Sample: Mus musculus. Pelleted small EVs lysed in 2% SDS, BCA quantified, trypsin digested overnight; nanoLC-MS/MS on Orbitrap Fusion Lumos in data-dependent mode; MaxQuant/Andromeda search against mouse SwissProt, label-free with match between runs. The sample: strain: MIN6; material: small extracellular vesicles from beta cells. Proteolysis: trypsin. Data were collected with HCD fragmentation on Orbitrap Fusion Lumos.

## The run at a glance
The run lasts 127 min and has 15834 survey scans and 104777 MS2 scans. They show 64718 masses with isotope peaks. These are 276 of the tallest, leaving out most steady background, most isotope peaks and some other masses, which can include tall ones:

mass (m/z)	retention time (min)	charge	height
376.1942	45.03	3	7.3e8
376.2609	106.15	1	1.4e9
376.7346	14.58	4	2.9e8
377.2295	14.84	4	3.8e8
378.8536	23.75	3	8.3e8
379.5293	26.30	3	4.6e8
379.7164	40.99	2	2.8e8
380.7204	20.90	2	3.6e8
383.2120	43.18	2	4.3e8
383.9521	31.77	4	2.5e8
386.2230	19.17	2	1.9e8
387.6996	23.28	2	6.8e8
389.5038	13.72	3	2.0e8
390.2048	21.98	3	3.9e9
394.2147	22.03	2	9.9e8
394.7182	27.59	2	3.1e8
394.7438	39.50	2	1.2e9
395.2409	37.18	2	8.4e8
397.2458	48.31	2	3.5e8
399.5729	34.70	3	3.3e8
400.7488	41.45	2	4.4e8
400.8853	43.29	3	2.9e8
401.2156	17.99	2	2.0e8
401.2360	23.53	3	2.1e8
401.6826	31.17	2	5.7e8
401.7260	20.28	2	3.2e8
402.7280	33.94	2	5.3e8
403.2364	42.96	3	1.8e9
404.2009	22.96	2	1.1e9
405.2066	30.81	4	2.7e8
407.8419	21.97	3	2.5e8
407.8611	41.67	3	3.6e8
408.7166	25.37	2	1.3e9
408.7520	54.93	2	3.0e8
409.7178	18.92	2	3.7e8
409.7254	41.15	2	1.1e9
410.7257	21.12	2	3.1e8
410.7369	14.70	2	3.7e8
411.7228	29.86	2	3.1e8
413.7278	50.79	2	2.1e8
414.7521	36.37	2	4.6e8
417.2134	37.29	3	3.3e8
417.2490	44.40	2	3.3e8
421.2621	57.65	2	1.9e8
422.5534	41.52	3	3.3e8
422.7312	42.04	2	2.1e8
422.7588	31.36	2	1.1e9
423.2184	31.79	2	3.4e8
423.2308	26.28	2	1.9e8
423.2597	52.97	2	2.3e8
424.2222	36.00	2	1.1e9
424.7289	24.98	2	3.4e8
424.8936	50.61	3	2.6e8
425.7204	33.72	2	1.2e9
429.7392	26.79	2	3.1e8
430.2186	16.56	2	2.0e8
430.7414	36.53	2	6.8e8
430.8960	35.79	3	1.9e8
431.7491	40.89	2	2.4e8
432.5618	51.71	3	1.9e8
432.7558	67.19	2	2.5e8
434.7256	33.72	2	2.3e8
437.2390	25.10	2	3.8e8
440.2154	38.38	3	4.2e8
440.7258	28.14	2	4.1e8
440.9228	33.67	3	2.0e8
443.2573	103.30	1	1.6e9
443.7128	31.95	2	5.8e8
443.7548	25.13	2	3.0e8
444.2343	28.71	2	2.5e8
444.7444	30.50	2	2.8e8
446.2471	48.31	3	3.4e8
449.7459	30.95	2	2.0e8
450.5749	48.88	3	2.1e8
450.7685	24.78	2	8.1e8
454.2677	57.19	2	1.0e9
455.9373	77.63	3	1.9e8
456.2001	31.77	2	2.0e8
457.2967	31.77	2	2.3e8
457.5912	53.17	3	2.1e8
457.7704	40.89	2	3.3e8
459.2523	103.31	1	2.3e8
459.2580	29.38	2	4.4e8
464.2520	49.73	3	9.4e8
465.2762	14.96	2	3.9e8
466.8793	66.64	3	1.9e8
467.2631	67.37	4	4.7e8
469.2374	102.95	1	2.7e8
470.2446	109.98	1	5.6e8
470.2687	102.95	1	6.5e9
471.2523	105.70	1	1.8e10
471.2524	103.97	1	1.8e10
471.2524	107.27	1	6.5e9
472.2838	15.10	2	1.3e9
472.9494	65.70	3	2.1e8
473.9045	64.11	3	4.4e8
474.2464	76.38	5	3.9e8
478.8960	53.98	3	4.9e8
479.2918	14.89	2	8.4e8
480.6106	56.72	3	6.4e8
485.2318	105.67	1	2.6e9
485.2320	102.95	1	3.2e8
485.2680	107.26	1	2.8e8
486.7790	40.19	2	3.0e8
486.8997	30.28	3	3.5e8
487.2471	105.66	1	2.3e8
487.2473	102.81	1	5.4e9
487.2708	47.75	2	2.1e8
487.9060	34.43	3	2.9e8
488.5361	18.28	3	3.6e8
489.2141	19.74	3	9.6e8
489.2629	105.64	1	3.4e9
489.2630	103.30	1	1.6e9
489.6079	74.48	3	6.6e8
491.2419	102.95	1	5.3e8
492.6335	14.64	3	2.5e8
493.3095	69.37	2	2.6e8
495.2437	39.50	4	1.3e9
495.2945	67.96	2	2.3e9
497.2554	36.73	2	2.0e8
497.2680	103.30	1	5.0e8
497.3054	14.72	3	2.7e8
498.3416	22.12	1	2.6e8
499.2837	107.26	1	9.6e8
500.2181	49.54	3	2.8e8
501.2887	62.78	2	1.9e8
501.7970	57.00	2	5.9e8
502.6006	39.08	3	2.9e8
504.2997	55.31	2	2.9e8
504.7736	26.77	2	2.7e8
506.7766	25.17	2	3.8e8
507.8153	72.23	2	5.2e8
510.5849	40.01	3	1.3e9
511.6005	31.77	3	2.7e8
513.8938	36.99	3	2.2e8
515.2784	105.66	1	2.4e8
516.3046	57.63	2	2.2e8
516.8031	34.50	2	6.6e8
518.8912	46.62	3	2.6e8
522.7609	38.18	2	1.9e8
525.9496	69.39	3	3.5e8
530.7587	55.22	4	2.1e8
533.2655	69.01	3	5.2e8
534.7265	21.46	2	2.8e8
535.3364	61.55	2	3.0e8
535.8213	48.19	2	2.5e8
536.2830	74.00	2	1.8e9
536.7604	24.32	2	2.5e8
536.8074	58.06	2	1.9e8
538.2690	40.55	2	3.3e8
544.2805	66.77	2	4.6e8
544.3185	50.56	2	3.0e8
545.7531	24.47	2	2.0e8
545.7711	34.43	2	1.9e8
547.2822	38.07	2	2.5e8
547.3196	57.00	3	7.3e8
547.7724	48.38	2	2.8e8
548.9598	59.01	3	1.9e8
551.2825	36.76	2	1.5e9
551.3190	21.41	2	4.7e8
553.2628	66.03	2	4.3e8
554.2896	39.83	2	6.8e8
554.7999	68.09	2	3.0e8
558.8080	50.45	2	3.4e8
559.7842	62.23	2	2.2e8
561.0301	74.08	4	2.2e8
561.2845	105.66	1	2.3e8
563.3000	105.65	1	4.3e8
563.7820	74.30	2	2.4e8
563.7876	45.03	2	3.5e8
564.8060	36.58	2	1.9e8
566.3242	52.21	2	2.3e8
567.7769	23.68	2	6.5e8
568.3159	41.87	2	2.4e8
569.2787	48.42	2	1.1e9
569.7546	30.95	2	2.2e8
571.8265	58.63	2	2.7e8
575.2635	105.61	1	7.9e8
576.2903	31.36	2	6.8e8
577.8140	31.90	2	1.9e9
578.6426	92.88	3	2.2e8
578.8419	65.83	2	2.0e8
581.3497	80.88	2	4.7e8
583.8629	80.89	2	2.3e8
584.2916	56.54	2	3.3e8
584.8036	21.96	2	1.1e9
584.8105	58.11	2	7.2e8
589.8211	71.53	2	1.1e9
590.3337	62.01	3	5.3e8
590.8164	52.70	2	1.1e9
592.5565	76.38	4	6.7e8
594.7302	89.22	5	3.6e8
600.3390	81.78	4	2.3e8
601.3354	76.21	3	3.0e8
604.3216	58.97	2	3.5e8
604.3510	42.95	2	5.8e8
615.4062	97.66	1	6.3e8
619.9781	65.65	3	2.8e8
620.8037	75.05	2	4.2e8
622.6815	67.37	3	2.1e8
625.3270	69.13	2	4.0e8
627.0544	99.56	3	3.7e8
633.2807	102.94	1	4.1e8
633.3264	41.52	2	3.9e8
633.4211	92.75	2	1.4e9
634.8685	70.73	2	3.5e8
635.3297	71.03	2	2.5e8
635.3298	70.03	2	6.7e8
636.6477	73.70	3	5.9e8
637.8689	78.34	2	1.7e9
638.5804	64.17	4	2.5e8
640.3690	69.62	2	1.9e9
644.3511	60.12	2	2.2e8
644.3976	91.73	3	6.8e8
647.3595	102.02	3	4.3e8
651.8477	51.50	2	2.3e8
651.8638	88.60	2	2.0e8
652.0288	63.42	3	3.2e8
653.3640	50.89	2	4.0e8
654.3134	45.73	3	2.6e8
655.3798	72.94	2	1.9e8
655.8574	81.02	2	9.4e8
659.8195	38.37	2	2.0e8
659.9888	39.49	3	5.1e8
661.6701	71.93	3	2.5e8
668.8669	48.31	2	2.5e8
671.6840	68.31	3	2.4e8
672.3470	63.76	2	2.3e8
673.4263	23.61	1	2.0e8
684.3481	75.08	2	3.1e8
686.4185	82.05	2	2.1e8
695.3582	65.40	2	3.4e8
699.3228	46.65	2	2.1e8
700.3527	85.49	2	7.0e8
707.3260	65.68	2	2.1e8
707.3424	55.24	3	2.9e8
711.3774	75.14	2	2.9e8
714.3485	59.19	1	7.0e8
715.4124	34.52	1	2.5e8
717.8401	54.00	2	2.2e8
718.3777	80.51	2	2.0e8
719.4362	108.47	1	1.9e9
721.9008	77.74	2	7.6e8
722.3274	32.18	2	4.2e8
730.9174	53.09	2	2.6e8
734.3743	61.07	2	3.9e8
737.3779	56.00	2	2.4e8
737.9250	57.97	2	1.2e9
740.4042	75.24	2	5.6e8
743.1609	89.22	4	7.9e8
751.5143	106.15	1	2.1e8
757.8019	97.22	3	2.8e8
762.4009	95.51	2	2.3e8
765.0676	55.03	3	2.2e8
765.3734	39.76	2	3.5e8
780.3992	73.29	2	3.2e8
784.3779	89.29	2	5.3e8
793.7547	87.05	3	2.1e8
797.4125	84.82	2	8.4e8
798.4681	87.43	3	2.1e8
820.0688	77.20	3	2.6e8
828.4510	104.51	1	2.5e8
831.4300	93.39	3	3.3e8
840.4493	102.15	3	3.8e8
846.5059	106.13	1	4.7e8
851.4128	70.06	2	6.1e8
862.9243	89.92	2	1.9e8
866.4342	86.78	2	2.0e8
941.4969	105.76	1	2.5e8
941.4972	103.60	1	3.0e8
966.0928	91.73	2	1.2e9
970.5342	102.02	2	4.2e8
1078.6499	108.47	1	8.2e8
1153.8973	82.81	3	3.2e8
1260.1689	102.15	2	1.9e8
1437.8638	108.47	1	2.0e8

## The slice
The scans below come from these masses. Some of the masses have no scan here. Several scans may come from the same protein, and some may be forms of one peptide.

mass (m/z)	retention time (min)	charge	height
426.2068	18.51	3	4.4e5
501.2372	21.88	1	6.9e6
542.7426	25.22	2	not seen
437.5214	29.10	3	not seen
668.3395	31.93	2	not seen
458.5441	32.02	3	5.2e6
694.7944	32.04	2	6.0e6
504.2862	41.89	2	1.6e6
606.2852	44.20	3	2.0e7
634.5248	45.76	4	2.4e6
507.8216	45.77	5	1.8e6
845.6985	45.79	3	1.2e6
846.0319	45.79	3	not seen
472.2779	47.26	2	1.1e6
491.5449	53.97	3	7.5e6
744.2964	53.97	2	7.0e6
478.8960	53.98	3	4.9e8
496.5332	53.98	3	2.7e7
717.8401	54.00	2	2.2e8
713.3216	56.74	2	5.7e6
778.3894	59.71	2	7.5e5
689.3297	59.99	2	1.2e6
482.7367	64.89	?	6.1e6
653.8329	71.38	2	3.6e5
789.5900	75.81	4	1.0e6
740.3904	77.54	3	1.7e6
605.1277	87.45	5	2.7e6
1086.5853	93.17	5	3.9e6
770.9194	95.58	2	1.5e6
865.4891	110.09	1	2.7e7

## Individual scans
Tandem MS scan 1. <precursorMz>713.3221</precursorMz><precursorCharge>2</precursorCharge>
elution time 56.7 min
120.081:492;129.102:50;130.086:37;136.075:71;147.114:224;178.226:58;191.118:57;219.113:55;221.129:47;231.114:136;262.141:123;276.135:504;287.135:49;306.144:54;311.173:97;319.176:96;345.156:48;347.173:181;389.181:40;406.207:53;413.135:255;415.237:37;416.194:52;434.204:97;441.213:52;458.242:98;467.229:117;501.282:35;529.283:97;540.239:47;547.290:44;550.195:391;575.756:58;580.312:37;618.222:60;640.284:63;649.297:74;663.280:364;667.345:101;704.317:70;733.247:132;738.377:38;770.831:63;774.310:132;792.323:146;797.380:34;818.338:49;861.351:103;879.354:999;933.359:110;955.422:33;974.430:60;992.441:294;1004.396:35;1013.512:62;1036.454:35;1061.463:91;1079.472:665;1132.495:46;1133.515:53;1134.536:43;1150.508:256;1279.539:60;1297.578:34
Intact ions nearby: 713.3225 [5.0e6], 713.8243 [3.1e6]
Ion assignments:
y1 +K 147.114
y2 +D 262.141
y3 +C[Trioxidation] 413.135
y4 +H 550.195
y5 +L 663.280
y6 +E 792.323
y7 +S 879.354
y8 +L 992.441
y9 +S 1079.472
y9^2 540.239
y10 +A 1150.508
y10^2 575.756
y11 +F 1297.578
y11^2 649.297
b3 +GAF 276.135
b4 +A 347.173
b5 +S 434.204
b6 +L 547.290
b10 1013.512
b12 +C[Trioxidation]D 1279.539
y1-H2O 129.102
y1-NH3 130.086
y6-H2O 774.310
y7-H2O 861.351
y8-H2O 974.430
y9-H2O 1061.463
y10-H2O 1132.495
y11-H2O^2 640.284
b5-H2O 416.194
b6-H2O 529.283
a4 319.176
a5 406.207
precursor-H2O^2 704.317
internal AF-CO 191.118
internal AF 219.113
internal FAS 306.144
internal SELH 467.229
Imm-F 120.081
Candidate peptides:
* GAFASLSELHC[Trioxidation]DK (90%)

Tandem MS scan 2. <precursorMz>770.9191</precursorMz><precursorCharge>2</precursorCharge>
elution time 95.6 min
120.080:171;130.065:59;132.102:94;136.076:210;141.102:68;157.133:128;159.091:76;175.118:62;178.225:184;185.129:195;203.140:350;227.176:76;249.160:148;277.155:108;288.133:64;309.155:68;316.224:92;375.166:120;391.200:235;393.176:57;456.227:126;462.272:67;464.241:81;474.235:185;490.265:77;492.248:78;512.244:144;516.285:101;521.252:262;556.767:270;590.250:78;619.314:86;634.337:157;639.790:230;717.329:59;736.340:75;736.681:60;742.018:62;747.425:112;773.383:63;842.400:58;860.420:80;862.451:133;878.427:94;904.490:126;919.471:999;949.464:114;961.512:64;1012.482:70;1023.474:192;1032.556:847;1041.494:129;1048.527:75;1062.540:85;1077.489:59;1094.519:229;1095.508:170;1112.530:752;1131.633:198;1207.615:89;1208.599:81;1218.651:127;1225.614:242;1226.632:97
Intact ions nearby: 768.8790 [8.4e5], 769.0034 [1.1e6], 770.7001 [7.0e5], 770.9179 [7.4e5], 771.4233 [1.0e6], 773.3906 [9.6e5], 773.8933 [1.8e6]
Ion assignments:
y1 +L 132.102
y2 +A 203.140
y3 +L 316.224
b2 +LY 277.155
b3 +N 391.200
b4 +V 490.265
b5 +E 619.314
b8 +ATS 878.427
b9 +Y 1041.494
b10 +A 1112.530
b11 +L 1225.614
y2-H2O 185.129
b7-H2O 773.383
b8-H2O 860.420
b9-H2O 1023.474
b10-H2O 1094.519
b10-NH3 1095.508
b11-H2O 1207.615
b11-NH3 1208.599
a2 249.160
a4 462.272
Imm-Y 136.076
Candidate peptides:
* LYNVEATSYALLAL (99%)

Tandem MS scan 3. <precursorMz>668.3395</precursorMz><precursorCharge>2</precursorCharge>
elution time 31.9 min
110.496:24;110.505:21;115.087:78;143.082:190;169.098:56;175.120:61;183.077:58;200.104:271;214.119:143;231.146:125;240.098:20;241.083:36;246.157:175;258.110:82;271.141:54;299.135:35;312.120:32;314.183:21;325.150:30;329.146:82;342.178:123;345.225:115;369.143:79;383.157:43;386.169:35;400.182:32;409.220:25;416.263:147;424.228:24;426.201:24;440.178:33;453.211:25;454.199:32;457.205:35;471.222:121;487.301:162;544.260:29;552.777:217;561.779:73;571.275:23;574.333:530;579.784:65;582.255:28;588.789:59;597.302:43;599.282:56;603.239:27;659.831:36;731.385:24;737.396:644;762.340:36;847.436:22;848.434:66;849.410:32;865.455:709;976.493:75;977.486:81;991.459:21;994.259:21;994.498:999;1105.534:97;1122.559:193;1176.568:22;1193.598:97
Ion assignments:
y1 +R 175.120
y2 +A 246.157
y3 +V 345.225
y4 +A 416.263
y5 +A 487.301
y6 +S 574.333
y7 +Y 737.396
y8 +Q 865.455
y9 +E 994.498
y10 +Q 1122.559
y10^2 561.779
y11 +A 1193.598
y11^2 597.302
b2 +AA 143.082
b3 +A 214.119
b4 +Q 342.178
b5 +E 471.222
b6 +Q 599.282
b7 +Y 762.340
b10 +SAA 991.459
y8-NH3 848.434
y8-H2O^2 424.228
y9-H2O 976.493
y10-NH3 1105.534
y10-H2O^2 552.777
y11-NH3 1176.568
y11-NH3^2 588.789
b4-NH3 325.150
b5-H2O 453.211
b5-NH3 454.199
b6-NH3 582.255
a2 115.087
a4 314.183
precursor-NH3^2 659.831
internal AQ 200.104
internal QE-H2O 240.098
internal QE 258.110
internal AAQ 271.141
internal AQE 329.146
internal QEQ 386.169
internal AAQE 400.182
internal AQEQ 457.205
Candidate peptides:
* AAAQEQYSAAVAR (99%)

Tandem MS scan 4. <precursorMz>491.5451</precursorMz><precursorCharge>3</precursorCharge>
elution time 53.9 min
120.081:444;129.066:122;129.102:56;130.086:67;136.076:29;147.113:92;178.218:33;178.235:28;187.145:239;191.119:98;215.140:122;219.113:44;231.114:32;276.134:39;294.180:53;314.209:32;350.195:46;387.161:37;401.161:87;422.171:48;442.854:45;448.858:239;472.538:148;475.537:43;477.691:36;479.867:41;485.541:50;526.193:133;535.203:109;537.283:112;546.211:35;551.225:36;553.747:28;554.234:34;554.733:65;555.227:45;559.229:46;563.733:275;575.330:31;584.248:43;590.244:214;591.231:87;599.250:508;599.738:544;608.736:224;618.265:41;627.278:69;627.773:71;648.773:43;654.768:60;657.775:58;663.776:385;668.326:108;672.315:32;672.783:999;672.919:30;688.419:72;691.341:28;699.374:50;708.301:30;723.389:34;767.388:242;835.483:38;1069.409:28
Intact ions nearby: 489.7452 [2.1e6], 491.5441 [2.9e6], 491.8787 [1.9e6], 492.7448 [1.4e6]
Compared with scan 1, the neutral mass is about 46.98 Da heavier. Recurring here: scan 1's b3 and y1. Moved by the same mass, divided by the ion's charge: that scan's y9^2 to 563.733, y10^2 to 599.250, y11^2 to 672.783.
Ion assignments:
y1 +K 147.113
y3 +C[Carbamidomethyl]D 422.171
y4 +H 559.229
y5 +L 672.315
y9^2 563.733
y10^2 +A 599.250
y11^2 +F 672.783
y11^3 448.858
y12^2 +A 708.301
y12^3 472.538
b2 +GA 129.066
b3 +F 276.134
y1-H2O 129.102
y1-NH3 130.086
y10-H2O^2 590.244
y11-H2O^2 663.776
precursor-H2O^3 485.541
internal AF-CO 191.119
internal AF 219.113
Imm-F 120.081
Candidate peptides:
* GAFASLSELHC[Carbamidomethyl]DK plus a calcium ion in place of two protons (+37.947 Da), site not determined (90%)

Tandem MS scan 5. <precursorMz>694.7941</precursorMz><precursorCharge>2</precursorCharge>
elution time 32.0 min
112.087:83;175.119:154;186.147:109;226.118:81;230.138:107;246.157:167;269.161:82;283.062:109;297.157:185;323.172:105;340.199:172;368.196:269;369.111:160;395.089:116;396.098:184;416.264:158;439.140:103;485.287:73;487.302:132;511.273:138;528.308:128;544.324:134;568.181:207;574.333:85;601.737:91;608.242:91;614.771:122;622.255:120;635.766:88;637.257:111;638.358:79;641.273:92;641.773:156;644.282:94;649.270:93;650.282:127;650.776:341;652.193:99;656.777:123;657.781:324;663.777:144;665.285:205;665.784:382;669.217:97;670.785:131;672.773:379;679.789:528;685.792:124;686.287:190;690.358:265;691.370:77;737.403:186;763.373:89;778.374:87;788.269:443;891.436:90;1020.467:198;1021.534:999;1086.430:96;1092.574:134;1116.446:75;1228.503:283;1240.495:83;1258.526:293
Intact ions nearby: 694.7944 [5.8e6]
Ion assignments:
y1 +R 175.119
y2 +A 246.157
y4 +AV 416.264
y5 +A 487.302
y6 +S 574.333
y7 +Y 737.403
b6 652.193
y11-H2O 1228.503
precursor-H2O^2 685.792
precursor-NH3^2 686.287
Imm-R-NH3 112.087
Candidate peptides:
* AAAQEQYSAAVAR + an iron(III) ion in place of three protons (+52.911 Da) (site open) (40%)
* something else (60%)

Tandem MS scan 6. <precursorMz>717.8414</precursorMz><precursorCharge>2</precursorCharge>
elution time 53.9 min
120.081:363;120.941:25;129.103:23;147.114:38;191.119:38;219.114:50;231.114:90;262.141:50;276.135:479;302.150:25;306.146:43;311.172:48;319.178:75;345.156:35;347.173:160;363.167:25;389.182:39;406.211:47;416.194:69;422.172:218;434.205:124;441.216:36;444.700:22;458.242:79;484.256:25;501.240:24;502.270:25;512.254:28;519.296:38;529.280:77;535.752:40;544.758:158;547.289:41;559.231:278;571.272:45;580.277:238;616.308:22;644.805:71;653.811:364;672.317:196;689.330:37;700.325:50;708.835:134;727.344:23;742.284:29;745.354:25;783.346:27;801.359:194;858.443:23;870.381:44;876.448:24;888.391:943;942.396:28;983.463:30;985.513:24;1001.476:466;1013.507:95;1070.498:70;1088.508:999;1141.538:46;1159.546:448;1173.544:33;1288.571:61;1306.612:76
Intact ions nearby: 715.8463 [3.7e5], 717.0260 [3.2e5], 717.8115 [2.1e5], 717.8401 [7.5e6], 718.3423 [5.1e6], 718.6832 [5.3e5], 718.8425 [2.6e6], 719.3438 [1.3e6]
Relative to scan 1, the neutral mass is about 9.04 Da heavier. Shared peaks include scan 1's b3, b4, b5, b6, b10, y1 and y2. Moved by the same mass: that scan's b12 to 1288.571, y3 to 422.172, y4 to 559.231, y5 to 672.317, y6 to 801.359.
Ion assignments:
y1 +K 147.114
y2 +D 262.141
y3 +C[Carbamidomethyl] 422.172
y4 +H 559.231
y5 +L 672.317
y6 +E 801.359
y7 +S 888.391
y7^2 444.700
y8 +L 1001.476
y8^2 501.240
y9 +S 1088.508
y9^2 544.758
y10 +A 1159.546
y10^2 580.277
y11 +F 1306.612
y11^2 653.811
y12^2 +A 689.330
b3 +GAF 276.135
b4 +A 347.173
b5 +S 434.205
b6 +L 547.289
b9 +SEL 876.448
b10 +H 1013.507
b11 +C[Carbamidomethyl] 1173.544
b12 +D 1288.571
y1-H2O 129.103
y6-H2O 783.346
y7-H2O 870.381
y8-H2O 983.463
y9-H2O 1070.498
y9-H2O^2 535.752
y10-H2O 1141.538
y10-H2O^2 571.272
y11-H2O^2 644.805
b5-H2O 416.194
b6-H2O 529.280
b7-H2O 616.308
b8-H2O 745.354
b9-H2O 858.443
a4 319.178
a5 406.211
a6 519.296
a10 985.513
precursor-H2O^2 708.835
internal AF-CO 191.119
internal AF 219.114
internal FAS 306.146
Imm-F 120.081
Candidate peptides:
* GAFASLSELHC[Carbamidomethyl]DK (99%)

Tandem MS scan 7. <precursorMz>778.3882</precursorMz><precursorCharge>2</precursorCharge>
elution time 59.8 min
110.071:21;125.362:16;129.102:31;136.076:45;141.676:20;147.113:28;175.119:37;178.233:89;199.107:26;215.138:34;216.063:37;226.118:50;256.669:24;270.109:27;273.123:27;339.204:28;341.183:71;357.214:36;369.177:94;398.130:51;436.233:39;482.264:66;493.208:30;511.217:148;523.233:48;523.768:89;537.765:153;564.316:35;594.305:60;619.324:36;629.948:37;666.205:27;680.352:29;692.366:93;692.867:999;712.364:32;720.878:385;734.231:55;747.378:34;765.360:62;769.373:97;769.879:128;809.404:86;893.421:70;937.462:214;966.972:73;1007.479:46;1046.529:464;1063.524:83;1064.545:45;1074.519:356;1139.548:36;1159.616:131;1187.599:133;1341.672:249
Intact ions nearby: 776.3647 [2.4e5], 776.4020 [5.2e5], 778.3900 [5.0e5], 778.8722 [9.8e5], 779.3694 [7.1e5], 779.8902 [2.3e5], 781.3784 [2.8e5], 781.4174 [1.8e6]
Ion assignments:
y1 +R 175.119
y4 +GGF 436.233
y6 +MI 680.352
y7 +E 809.404
y8 +Q 937.462
y9 +H 1074.519
y9^2 537.765
y10 +I 1187.599
y10^2 594.305
y12^2 +PV 692.366
y13^2 +G 720.878
b3 +DGP 270.109
b4 +V 369.177
b5 +I 482.264
b6 +H 619.324
b7 +Q 747.378
b9 +EM 1007.479
y13-NH3^2 712.364
a4 341.183
precursor-H2O^2 769.373
precursor-NH3^2 769.879
Imm-H 110.071
Candidate peptides:
* DGPVIHQEMIGGFR (99%)

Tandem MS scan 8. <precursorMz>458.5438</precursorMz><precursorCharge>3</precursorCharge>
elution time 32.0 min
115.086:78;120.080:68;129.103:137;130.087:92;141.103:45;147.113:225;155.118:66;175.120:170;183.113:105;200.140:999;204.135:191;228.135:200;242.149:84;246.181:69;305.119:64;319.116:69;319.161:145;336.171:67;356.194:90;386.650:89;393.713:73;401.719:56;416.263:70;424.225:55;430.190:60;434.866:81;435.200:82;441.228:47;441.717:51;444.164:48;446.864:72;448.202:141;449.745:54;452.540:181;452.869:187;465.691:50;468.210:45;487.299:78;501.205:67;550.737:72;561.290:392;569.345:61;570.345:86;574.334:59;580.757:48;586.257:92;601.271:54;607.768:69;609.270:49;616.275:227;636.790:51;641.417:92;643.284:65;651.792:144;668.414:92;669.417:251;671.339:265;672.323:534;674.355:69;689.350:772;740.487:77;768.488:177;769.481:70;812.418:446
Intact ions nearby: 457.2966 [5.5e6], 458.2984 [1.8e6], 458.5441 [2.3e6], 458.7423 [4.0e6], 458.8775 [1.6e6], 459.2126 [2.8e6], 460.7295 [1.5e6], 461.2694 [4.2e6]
Compared with scan 3, this peptide measures about 37.95 Da heavier. Shared peaks include that scan's y1, y4, y5 and y6. Moved by the same mass, divided by the ion's charge: that scan's y10^2 to 580.757, y11^2 to 616.275.
Ion assignments:
y1 +R 175.120
y4 +AVA 416.263
y5 +A 487.299
y6 +S 574.334
y10^2 580.757
y11^2 +A 616.275
y12^2 +A 651.792
y12^3 434.866
y8-H2O^2 424.225
y11-NH3^2 607.768
y12-NH3^2 643.284
a2 115.086
precursor-H2O^3 452.540
precursor-NH3^3 452.869
y12^3 13C 435.200
Candidate peptides:
* AAAQEQYSAAVAR, carrying a calcium ion in place of two protons (+37.947 Da) at an undetermined site (75%)
* something else (25%)

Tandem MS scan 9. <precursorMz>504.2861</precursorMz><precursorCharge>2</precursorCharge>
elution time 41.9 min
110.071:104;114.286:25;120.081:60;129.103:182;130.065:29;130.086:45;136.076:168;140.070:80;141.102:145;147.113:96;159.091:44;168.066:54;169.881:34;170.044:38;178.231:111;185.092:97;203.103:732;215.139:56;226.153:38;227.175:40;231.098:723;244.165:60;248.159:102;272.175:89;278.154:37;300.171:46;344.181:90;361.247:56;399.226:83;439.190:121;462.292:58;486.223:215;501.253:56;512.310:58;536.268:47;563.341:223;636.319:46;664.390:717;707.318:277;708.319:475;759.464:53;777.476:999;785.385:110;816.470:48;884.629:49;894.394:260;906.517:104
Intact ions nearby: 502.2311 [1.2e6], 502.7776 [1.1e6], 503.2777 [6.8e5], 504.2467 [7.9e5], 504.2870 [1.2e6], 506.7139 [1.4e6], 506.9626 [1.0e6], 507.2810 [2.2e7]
Ion assignments:
y1 +K 147.113
y2 +T 248.159
y3 +I 361.247
y4 +T 462.292
y5 +T 563.341
y6 +T 664.390
y7 +I 777.476
y8 +E 906.517
b2 +TE 231.098
b3 +I 344.181
y1-H2O 129.103
y1-NH3 130.086
y7-H2O 759.464
a2 203.103
internal IT 215.139
Candidate peptides:
* TEITTTITK (99%)

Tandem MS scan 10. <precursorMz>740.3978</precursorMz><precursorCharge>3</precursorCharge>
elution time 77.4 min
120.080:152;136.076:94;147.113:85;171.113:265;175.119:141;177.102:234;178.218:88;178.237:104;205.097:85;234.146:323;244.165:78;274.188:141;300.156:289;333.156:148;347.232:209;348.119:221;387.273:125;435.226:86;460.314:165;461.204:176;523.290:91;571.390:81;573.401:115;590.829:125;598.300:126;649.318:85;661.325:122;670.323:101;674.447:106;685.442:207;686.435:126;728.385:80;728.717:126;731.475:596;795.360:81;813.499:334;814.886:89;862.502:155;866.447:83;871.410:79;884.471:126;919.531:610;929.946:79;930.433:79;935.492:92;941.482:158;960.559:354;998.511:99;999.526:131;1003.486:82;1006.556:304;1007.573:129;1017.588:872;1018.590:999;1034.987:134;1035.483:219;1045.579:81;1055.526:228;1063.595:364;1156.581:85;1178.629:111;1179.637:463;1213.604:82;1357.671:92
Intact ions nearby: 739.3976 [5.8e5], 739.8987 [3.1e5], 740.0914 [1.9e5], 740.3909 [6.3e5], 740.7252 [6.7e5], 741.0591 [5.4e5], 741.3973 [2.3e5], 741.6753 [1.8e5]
Ion assignments:
y1 +K 147.113
y2 +S 234.146
y3 +I 347.232
y4 +L 460.314
y5 +L 573.401
y6 +T 674.447
y7 +G 731.475
y8 +M 862.502
y9 +G 919.531
y10 +S 1006.556
y11 +G 1063.595
b2 +GF 205.097
b3 +Q 333.156
b8 884.471
b9 +G 941.482
b10 +G 998.511
b11 +G 1055.526
b12 +T 1156.581
b13 +G 1213.604
b15 +SG 1357.671
y11-H2O 1045.579
y11-H2O^2 523.290
y20-NH3^2 935.492
y21-NH3^2 999.526
b8-H2O 866.447
b13-H2O^2 598.300
b15-H2O^2 670.323
b18-H2O^2 814.886
b19-H2O^2 871.410
a2 177.102
internal LG 171.113
Imm-F 120.080
Candidate peptides:
* GFQLTHSLGGGTGSGMGTLLISK (90%)
Source protein: Tubulin beta-5 chain (Tubb5, P99024) (or a close relative)

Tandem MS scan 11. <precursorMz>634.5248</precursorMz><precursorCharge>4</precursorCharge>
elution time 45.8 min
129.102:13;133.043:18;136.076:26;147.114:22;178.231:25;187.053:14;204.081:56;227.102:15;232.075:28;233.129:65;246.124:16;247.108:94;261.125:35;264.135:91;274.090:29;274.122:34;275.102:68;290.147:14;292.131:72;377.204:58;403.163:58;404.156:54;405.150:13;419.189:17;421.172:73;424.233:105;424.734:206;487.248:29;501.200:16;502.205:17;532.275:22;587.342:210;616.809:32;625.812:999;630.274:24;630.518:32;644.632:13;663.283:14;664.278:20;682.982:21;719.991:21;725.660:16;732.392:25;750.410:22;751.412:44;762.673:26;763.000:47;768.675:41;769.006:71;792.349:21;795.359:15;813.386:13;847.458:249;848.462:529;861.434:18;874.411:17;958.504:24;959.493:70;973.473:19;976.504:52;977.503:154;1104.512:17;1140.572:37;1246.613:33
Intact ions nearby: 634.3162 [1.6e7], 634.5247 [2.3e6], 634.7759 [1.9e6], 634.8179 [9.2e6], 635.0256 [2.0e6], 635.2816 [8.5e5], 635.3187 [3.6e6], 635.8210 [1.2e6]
Ion assignments:
y2 +DR 290.147
y3 +E 419.189
y4 +L 532.275
y6 +VT 732.392
y7 +E 861.434
y15^3 644.632
y17^3 +EN 725.660
y18^3 +E 768.675
y19^3 +A 792.349
b2 +C[Carbamidomethyl]A 232.075
a1 133.043
a2 204.081
precursor-NH3^4 630.274
y18^3 13C 769.006
Candidate peptides:
* C[Carbamidomethyl]AEENC[Carbamidomethyl]FMHHTEKEVTLEDR (90%)
Likely co-fragmented peptide: QYEPYPITEK [z=2] - y1 147.114, b2 292.131, y3 377.204, b3 421.172, y5 587.342, y6 750.410, y7 847.458, y8 976.504

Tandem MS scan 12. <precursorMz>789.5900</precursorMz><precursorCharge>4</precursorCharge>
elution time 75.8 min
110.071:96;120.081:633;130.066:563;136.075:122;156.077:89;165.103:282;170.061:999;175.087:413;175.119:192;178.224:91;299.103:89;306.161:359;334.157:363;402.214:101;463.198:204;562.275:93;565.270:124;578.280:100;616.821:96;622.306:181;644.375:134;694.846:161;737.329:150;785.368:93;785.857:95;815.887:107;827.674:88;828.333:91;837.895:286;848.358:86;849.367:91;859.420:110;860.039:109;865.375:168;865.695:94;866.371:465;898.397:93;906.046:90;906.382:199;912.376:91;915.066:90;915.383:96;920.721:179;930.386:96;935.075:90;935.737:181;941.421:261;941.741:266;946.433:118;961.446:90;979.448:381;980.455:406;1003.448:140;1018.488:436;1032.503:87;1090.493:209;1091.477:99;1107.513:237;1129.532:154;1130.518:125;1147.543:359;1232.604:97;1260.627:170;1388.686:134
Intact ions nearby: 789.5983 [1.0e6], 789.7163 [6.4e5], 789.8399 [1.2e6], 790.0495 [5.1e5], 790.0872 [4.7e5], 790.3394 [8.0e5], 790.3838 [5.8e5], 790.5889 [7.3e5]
Ion assignments:
y1 +R 175.119
y5 644.375
y8 +DSD 961.446
y9 +G 1018.488
y10^2 +H 578.280
y15^2 837.895
y18^2 +GID 980.455
y22^3 827.674
y23^3 +I 865.375
y24^3 +V 898.397
b2 +FW 334.157
b3 +E 463.198
b4 +V 562.275
a2 306.161
Imm-H 110.071
Imm-F 120.081
Imm-Y 136.075
Candidate peptides:
* FWEVISDEHGIDPTGTYHGDSDLQLDR with an iron(III) ion in place of three protons (+52.911 Da) (unlocalised) (40%)
* something else (60%)
Source protein: Tubulin beta-5 chain (Tubb5, P99024), if the peptide is right

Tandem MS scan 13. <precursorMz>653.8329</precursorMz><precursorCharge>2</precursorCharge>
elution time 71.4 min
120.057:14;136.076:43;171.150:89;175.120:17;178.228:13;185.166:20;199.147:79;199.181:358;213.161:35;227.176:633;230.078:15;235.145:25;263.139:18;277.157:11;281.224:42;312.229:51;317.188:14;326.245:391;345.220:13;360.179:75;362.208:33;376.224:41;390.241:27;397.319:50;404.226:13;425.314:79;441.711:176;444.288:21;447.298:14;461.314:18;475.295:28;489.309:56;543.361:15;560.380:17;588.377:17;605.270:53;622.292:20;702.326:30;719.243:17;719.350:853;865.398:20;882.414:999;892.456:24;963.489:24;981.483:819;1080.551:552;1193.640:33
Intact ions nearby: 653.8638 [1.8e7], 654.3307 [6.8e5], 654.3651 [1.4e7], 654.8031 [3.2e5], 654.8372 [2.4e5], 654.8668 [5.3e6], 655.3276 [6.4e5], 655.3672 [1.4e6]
Ion assignments: no ion series assigned
Candidate peptides: none found

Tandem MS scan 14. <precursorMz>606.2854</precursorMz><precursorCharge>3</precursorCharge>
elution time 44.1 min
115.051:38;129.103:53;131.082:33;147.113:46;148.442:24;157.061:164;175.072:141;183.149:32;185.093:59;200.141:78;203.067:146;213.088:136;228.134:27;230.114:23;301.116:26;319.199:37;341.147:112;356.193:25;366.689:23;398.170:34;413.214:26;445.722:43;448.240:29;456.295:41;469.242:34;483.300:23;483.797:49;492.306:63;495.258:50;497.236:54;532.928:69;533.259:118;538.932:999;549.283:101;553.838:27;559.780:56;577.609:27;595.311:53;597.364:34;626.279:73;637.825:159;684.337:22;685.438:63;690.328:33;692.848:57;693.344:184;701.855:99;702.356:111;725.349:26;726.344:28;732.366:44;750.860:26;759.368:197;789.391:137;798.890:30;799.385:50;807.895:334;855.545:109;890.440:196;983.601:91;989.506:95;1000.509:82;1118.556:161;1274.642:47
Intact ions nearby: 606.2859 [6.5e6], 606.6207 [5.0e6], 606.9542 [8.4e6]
Ion assignments:
y1 +K 147.113
y3 +TA 319.199
y4 +E 448.240
y5 +F 595.311
y6 +H 732.366
y6^2 366.689
y7 +G 789.391
y8 +T 890.440
y8^2 445.722
y9 +V 989.506
y9^2 495.258
y10 +E 1118.556
y10^2 559.780
y12 +GV 1274.642
y12^2 637.825
y13^2 +Q 701.855
y14^2 +D 759.368
y15^2 +P 807.895
y15^3 538.932
b2 +SD 203.067
y1-H2O 129.103
y2-H2O 200.141
y13-H2O^2 692.848
y13-NH3^2 693.344
y14-NH3^2 750.860
y15-H2O^2 798.890
y15-NH3^2 799.385
a2 175.072
internal DP-CO 185.093
internal DP 213.088
internal DQG 301.116
internal PDQ 341.147
internal PDQG 398.170
internal PDQGV 497.236
internal PDQGVE 626.279
y13^2 13C 702.356
Candidate peptides:
* SDPDQGVEVTGHFETAK (99%)

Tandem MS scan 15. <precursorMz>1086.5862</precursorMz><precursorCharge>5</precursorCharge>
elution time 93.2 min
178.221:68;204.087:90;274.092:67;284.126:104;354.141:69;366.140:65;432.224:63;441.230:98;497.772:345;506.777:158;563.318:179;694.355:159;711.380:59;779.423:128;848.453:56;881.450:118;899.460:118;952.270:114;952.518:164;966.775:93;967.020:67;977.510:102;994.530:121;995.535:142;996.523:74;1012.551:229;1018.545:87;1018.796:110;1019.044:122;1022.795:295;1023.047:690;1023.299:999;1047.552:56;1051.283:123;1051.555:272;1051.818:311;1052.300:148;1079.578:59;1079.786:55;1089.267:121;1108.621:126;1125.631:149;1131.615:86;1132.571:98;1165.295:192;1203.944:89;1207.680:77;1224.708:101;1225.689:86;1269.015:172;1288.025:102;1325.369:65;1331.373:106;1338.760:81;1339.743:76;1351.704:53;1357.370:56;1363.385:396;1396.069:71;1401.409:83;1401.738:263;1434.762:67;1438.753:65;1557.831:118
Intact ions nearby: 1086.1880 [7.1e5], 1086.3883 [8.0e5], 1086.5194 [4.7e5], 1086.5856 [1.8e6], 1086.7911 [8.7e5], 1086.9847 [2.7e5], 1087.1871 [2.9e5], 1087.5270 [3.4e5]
Ion assignments: no ion series assigned
Candidate peptides: none found

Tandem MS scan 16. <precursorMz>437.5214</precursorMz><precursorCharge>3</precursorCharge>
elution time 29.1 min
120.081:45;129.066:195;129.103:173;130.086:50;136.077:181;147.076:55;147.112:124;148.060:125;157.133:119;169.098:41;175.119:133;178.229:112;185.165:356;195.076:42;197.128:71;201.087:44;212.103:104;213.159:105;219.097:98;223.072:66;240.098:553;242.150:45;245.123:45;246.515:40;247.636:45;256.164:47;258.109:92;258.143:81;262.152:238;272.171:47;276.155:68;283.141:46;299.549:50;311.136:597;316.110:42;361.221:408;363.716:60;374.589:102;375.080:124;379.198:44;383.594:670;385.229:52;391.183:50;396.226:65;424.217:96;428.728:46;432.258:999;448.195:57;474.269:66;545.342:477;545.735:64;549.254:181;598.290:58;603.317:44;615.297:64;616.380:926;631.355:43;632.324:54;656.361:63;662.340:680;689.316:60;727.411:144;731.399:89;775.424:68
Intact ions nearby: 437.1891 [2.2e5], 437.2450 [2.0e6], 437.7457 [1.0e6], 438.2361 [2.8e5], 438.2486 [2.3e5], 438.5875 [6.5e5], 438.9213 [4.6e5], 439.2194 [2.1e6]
Ion assignments: no ion series assigned
Candidate peptides: no peptide assigned

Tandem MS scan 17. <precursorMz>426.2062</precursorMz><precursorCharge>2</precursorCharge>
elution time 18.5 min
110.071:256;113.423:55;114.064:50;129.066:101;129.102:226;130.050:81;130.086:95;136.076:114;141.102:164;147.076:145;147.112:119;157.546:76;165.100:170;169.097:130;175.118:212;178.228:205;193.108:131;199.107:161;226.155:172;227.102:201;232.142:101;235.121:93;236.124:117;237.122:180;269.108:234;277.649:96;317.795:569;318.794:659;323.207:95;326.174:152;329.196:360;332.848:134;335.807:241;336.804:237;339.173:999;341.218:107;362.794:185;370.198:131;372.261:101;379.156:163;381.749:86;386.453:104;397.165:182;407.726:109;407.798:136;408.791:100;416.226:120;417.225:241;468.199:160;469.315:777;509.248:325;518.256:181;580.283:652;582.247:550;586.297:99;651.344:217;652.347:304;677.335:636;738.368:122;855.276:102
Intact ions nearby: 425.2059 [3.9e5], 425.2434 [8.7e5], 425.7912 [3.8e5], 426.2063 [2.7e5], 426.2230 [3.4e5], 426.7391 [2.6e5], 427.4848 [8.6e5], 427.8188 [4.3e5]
Ion assignments:
y1 +R 175.118
y2 +G 232.142
y4 +NY 509.248
y5 +A 580.283
y6 +P 677.335
y6^2 339.173
a2 147.076
Imm-Y 136.076
Candidate peptides:
* SSPANYGR (85%)
* something else (15%)
Source protein: N-acetyllactosaminide beta-1,3-N-acetylglucosaminyltransferase 3 (B3gnt3, Q5JCS9)

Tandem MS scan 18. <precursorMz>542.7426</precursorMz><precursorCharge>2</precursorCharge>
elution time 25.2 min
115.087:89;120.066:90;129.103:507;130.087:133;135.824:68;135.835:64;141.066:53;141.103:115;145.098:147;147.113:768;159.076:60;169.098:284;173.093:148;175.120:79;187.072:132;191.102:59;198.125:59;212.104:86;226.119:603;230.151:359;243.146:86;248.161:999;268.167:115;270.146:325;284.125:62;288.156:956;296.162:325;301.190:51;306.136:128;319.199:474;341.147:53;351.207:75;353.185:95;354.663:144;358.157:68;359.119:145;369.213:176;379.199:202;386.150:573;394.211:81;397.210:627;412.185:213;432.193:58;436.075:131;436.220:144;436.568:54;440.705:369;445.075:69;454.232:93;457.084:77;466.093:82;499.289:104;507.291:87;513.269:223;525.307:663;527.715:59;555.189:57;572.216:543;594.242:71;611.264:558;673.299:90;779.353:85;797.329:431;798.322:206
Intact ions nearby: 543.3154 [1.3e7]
Ion assignments:
y1 +T 120.066
y2 +A 191.102
y3 +P 288.156
y5 +PQ 513.269
y6 +C[Carbamidomethyl] 673.299
b2 +AD 187.072
b3 +P 284.125
b4 +Q 412.185
b5 +C[Carbamidomethyl] 572.216
b7 +PQ 797.329
y2-H2O 173.093
y3-H2O 270.146
b5-NH3 555.189
a2 159.076
internal DPQ 341.147
internal PQC[Carbamidomethyl] 386.150
internal PQPA 394.211
internal PQC[Carbamidomethyl]PQ 611.264
Candidate peptides:
* ADPQC[Carbamidomethyl]PQPAT (99%)

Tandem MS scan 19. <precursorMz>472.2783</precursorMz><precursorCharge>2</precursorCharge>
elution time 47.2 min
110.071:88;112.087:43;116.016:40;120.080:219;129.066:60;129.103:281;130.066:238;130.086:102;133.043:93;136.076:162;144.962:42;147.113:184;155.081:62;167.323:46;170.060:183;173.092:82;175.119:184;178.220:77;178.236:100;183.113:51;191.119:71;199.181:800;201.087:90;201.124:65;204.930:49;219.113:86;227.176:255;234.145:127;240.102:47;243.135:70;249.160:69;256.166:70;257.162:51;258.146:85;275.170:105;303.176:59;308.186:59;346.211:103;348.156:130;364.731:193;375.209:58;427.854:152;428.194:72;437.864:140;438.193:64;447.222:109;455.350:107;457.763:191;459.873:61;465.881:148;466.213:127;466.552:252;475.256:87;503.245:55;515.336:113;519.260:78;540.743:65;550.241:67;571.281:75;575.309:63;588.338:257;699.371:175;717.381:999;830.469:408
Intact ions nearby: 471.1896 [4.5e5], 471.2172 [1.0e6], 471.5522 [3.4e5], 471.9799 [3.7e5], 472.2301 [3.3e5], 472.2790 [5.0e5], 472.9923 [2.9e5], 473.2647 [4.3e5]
Ion assignments:
y1 +K 147.113
y2 +Q 275.170
y3 +A 346.211
y4 +E 475.256
y5 +L 588.338
y6 +E 717.381
y7 +L 830.469
b2 +LL 227.176
y1-H2O 129.103
y1-NH3 130.086
y2-H2O 257.162
y2-NH3 258.146
y6-H2O 699.371
a2 199.181
internal EA-CO 173.092
internal EA 201.087
internal LE 243.135
Candidate peptides:
* LLELEAQK (99%)
Source protein: N-acetyllactosaminide beta-1,3-N-acetylglucosaminyltransferase 3 (B3gnt3, Q5JCS9)

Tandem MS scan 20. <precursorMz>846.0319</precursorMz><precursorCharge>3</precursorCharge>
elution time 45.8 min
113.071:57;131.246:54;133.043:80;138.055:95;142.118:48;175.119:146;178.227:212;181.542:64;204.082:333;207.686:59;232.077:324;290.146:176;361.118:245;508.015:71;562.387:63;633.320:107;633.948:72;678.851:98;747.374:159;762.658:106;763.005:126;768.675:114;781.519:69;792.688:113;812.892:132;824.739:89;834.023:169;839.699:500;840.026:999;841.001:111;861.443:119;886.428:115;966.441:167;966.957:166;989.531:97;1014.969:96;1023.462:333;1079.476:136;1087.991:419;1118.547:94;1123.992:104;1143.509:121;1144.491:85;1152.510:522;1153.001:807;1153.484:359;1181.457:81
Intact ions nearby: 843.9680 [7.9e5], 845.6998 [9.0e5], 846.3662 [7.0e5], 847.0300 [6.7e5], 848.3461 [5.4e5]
Ion assignments:
y1 +R 175.119
y2 +D 290.146
y5 +TLE 633.320
y7 +EV 861.443
y8 +K 989.531
y11^2 +HTE 678.851
y12^2 +H 747.374
y13^2 +M 812.892
y14^2 +F 886.428
y15^2 +C[Carbamidomethyl] 966.441
y16^2 +N 1023.462
y17^2 +E 1087.991
y18^2 +E 1152.510
y18^3 768.675
b2 +C[Carbamidomethyl]A 232.077
b3 +E 361.118
y16-NH3^2 1014.969
y17-NH3^2 1079.476
y18-H2O^2 1143.509
a1 133.043
a2 204.082
precursor-H2O^3 839.699
precursor-NH3^3 840.026
y18^2 13C 1153.001
Candidate peptides:
* C[Carbamidomethyl]AEENC[Carbamidomethyl]FMHHTEKEVTLEDR as its M+1 isotope (99%)

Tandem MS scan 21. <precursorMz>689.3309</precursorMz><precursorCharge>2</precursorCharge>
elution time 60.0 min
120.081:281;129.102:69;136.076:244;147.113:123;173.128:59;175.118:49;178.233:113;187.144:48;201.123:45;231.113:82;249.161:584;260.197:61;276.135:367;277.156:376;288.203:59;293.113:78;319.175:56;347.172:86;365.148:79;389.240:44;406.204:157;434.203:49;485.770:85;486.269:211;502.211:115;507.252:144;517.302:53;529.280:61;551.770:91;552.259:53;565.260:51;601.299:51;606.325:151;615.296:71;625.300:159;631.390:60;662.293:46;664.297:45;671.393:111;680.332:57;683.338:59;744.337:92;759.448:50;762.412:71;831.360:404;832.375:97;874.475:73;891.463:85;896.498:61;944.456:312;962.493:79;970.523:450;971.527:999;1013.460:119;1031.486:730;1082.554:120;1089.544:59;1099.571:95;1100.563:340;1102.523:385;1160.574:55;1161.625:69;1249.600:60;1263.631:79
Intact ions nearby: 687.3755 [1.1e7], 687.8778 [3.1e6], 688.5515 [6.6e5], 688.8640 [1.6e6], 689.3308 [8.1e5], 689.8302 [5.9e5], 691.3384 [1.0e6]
Against scan 6, this peptide measures about 57.02 Da lighter. Recurring here: that scan's b3, b4, b5 and y1. Moved by the same mass: that scan's y3 to 365.148, y4 to 502.211, y5 to 615.296, y6 to 744.337, y7 to 831.360.
Ion assignments:
y1 +K 147.113
y3 +CD 365.148
y4 +H 502.211
y5 +L 615.296
y6 +E 744.337
y7 +S 831.360
y8 +L 944.456
y9 +S 1031.486
y10 +A 1102.523
y10^2 551.770
y11 +F 1249.600
y11^2 625.300
b3 +GAF 276.135
b4 +A 347.172
b5 +S 434.203
b10^2 507.252
y1-H2O 129.102
y9-H2O 1013.460
b6-H2O 529.280
a4 319.175
precursor-H2O^2 680.332
Imm-F 120.081
Candidate peptides:
* GAFASLSELHCDK (99%)

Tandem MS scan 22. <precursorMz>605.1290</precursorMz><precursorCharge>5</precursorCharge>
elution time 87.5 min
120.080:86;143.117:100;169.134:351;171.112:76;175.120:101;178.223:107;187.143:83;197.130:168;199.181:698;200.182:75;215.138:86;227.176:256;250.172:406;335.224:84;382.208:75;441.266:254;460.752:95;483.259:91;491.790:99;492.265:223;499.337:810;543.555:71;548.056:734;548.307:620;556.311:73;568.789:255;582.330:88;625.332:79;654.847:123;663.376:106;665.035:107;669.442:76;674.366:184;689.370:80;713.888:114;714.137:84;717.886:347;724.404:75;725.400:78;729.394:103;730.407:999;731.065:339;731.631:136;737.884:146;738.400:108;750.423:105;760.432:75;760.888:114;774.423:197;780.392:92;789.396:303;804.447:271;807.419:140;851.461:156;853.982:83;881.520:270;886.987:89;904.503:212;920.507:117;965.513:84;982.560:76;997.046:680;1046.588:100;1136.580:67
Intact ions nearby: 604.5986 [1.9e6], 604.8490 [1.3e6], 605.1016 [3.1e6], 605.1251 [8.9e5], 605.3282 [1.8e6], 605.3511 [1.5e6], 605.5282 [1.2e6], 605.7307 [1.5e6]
Ion assignments:
y4 492.265
y7 +SDL 807.419
y8 +L 920.507
y8^2 460.752
y10 +SE 1136.580
y10^2 568.789
y11^2 +L 625.332
y13^2 +GA 689.370
y14^2 +P 737.884
b2 +VA 171.112
b14^2 717.886
b15^2 +L 774.423
b17^2 +PG 851.461
b18^2 +A 886.987
y7-H2O 789.396
a2 143.117
Candidate peptides:
* VAAALTKAVEHLDDLPGALSELSDLHAHK (90%)

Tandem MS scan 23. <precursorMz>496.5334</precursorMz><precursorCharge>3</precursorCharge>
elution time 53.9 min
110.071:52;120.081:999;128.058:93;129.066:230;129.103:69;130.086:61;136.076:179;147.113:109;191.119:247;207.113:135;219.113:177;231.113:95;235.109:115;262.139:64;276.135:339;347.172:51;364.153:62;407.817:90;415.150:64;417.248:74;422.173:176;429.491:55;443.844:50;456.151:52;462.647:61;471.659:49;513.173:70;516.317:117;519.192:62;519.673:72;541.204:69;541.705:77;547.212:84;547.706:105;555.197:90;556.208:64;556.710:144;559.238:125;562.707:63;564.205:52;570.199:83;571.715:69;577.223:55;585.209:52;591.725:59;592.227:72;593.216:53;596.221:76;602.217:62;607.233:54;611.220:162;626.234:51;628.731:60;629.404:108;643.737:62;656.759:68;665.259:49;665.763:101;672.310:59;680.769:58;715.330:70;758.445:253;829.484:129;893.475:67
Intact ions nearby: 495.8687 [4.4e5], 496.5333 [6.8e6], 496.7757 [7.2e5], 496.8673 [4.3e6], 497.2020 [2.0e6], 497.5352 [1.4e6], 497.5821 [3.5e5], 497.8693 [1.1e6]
Against scan 6, the neutral mass is about 52.91 Da heavier. Shared peaks include that scan's b3, b4, y1, y2, y3, y4 and y5.
Ion assignments:
y1 +K 147.113
y2 +D 262.139
y3 +C[Carbamidomethyl] 422.173
y4 +H 559.238
y5 +L 672.310
b2 +GA 129.066
b3 +F 276.135
b4 +A 347.172
y1-H2O 129.103
y1-NH3 130.086
y7-NH3^2 462.647
y8-NH3^2 519.192
y9-NH3^2 562.707
Imm-H 110.071
Imm-F 120.081
Candidate peptides:
* GAFASLSELHC[Carbamidomethyl]DK and an iron(III) ion in place of three protons (+52.911 Da), position not fixed by the fragments (90%)

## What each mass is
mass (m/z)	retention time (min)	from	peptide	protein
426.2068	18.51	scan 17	SSPANYGR	B3gnt3
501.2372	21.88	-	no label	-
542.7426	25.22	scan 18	ADPQC[Carbamidomethyl]PQPAT	-
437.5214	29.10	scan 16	no label	-
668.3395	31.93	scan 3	AAAQEQYSAAVAR	-
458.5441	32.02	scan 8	AAAQEQYSAAVAR + a calcium ion in place of two protons (+37.947 Da) (site open) (uncertain)	-
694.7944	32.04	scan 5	AAAQEQYSAAVAR and an iron(III) ion in place of three protons (+52.911 Da), position not fixed by the fragments (only a guess)	-
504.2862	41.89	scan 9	TEITTTITK	-
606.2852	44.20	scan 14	SDPDQGVEVTGHFETAK	-
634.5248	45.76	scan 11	C[Carbamidomethyl]AEENC[Carbamidomethyl]FMHHTEKEVTLEDR	-
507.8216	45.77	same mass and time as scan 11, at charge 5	C[Carbamidomethyl]AEENC[Carbamidomethyl]FMHHTEKEVTLEDR	-
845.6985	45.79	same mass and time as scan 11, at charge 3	C[Carbamidomethyl]AEENC[Carbamidomethyl]FMHHTEKEVTLEDR	-
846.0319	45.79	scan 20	C[Carbamidomethyl]AEENC[Carbamidomethyl]FMHHTEKEVTLEDR as its M+1 isotope	-
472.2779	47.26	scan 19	LLELEAQK	B3gnt3
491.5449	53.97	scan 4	GAFASLSELHC[Carbamidomethyl]DK and a calcium ion in place of two protons (+37.947 Da), position not fixed by the fragments	-
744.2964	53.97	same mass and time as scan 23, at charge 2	GAFASLSELHC[Carbamidomethyl]DK with an iron(III) ion in place of three protons (+52.911 Da); the site is not settled	-
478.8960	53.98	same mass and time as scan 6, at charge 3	GAFASLSELHC[Carbamidomethyl]DK	-
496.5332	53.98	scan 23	GAFASLSELHC[Carbamidomethyl]DK with an iron(III) ion in place of three protons (+52.911 Da); the site is not settled	-
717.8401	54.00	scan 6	GAFASLSELHC[Carbamidomethyl]DK	-
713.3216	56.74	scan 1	GAFASLSELHC[Trioxidation]DK	-
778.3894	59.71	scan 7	DGPVIHQEMIGGFR	-
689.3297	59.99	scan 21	GAFASLSELHCDK	-
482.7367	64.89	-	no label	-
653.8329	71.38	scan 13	no label	-
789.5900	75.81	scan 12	FWEVISDEHGIDPTGTYHGDSDLQLDR + an iron(III) ion in place of three protons (+52.911 Da) (site open) (only a guess)	Tubb5, if the peptide is right
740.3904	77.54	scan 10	GFQLTHSLGGGTGSGMGTLLISK	Tubb5 (or a close relative)
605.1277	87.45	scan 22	VAAALTKAVEHLDDLPGALSELSDLHAHK	-
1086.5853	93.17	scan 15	no label	-
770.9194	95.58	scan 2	LYNVEATSYALLAL	-
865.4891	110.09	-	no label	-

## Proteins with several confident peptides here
- Scans 17 and 19: 2 peptides of N-acetyllactosaminide beta-1,3-N-acetylglucosaminyltransferase 3 (B3gnt3, Q5JCS9). These scans cover residues 115-122 and 162-169 of its 372 residues.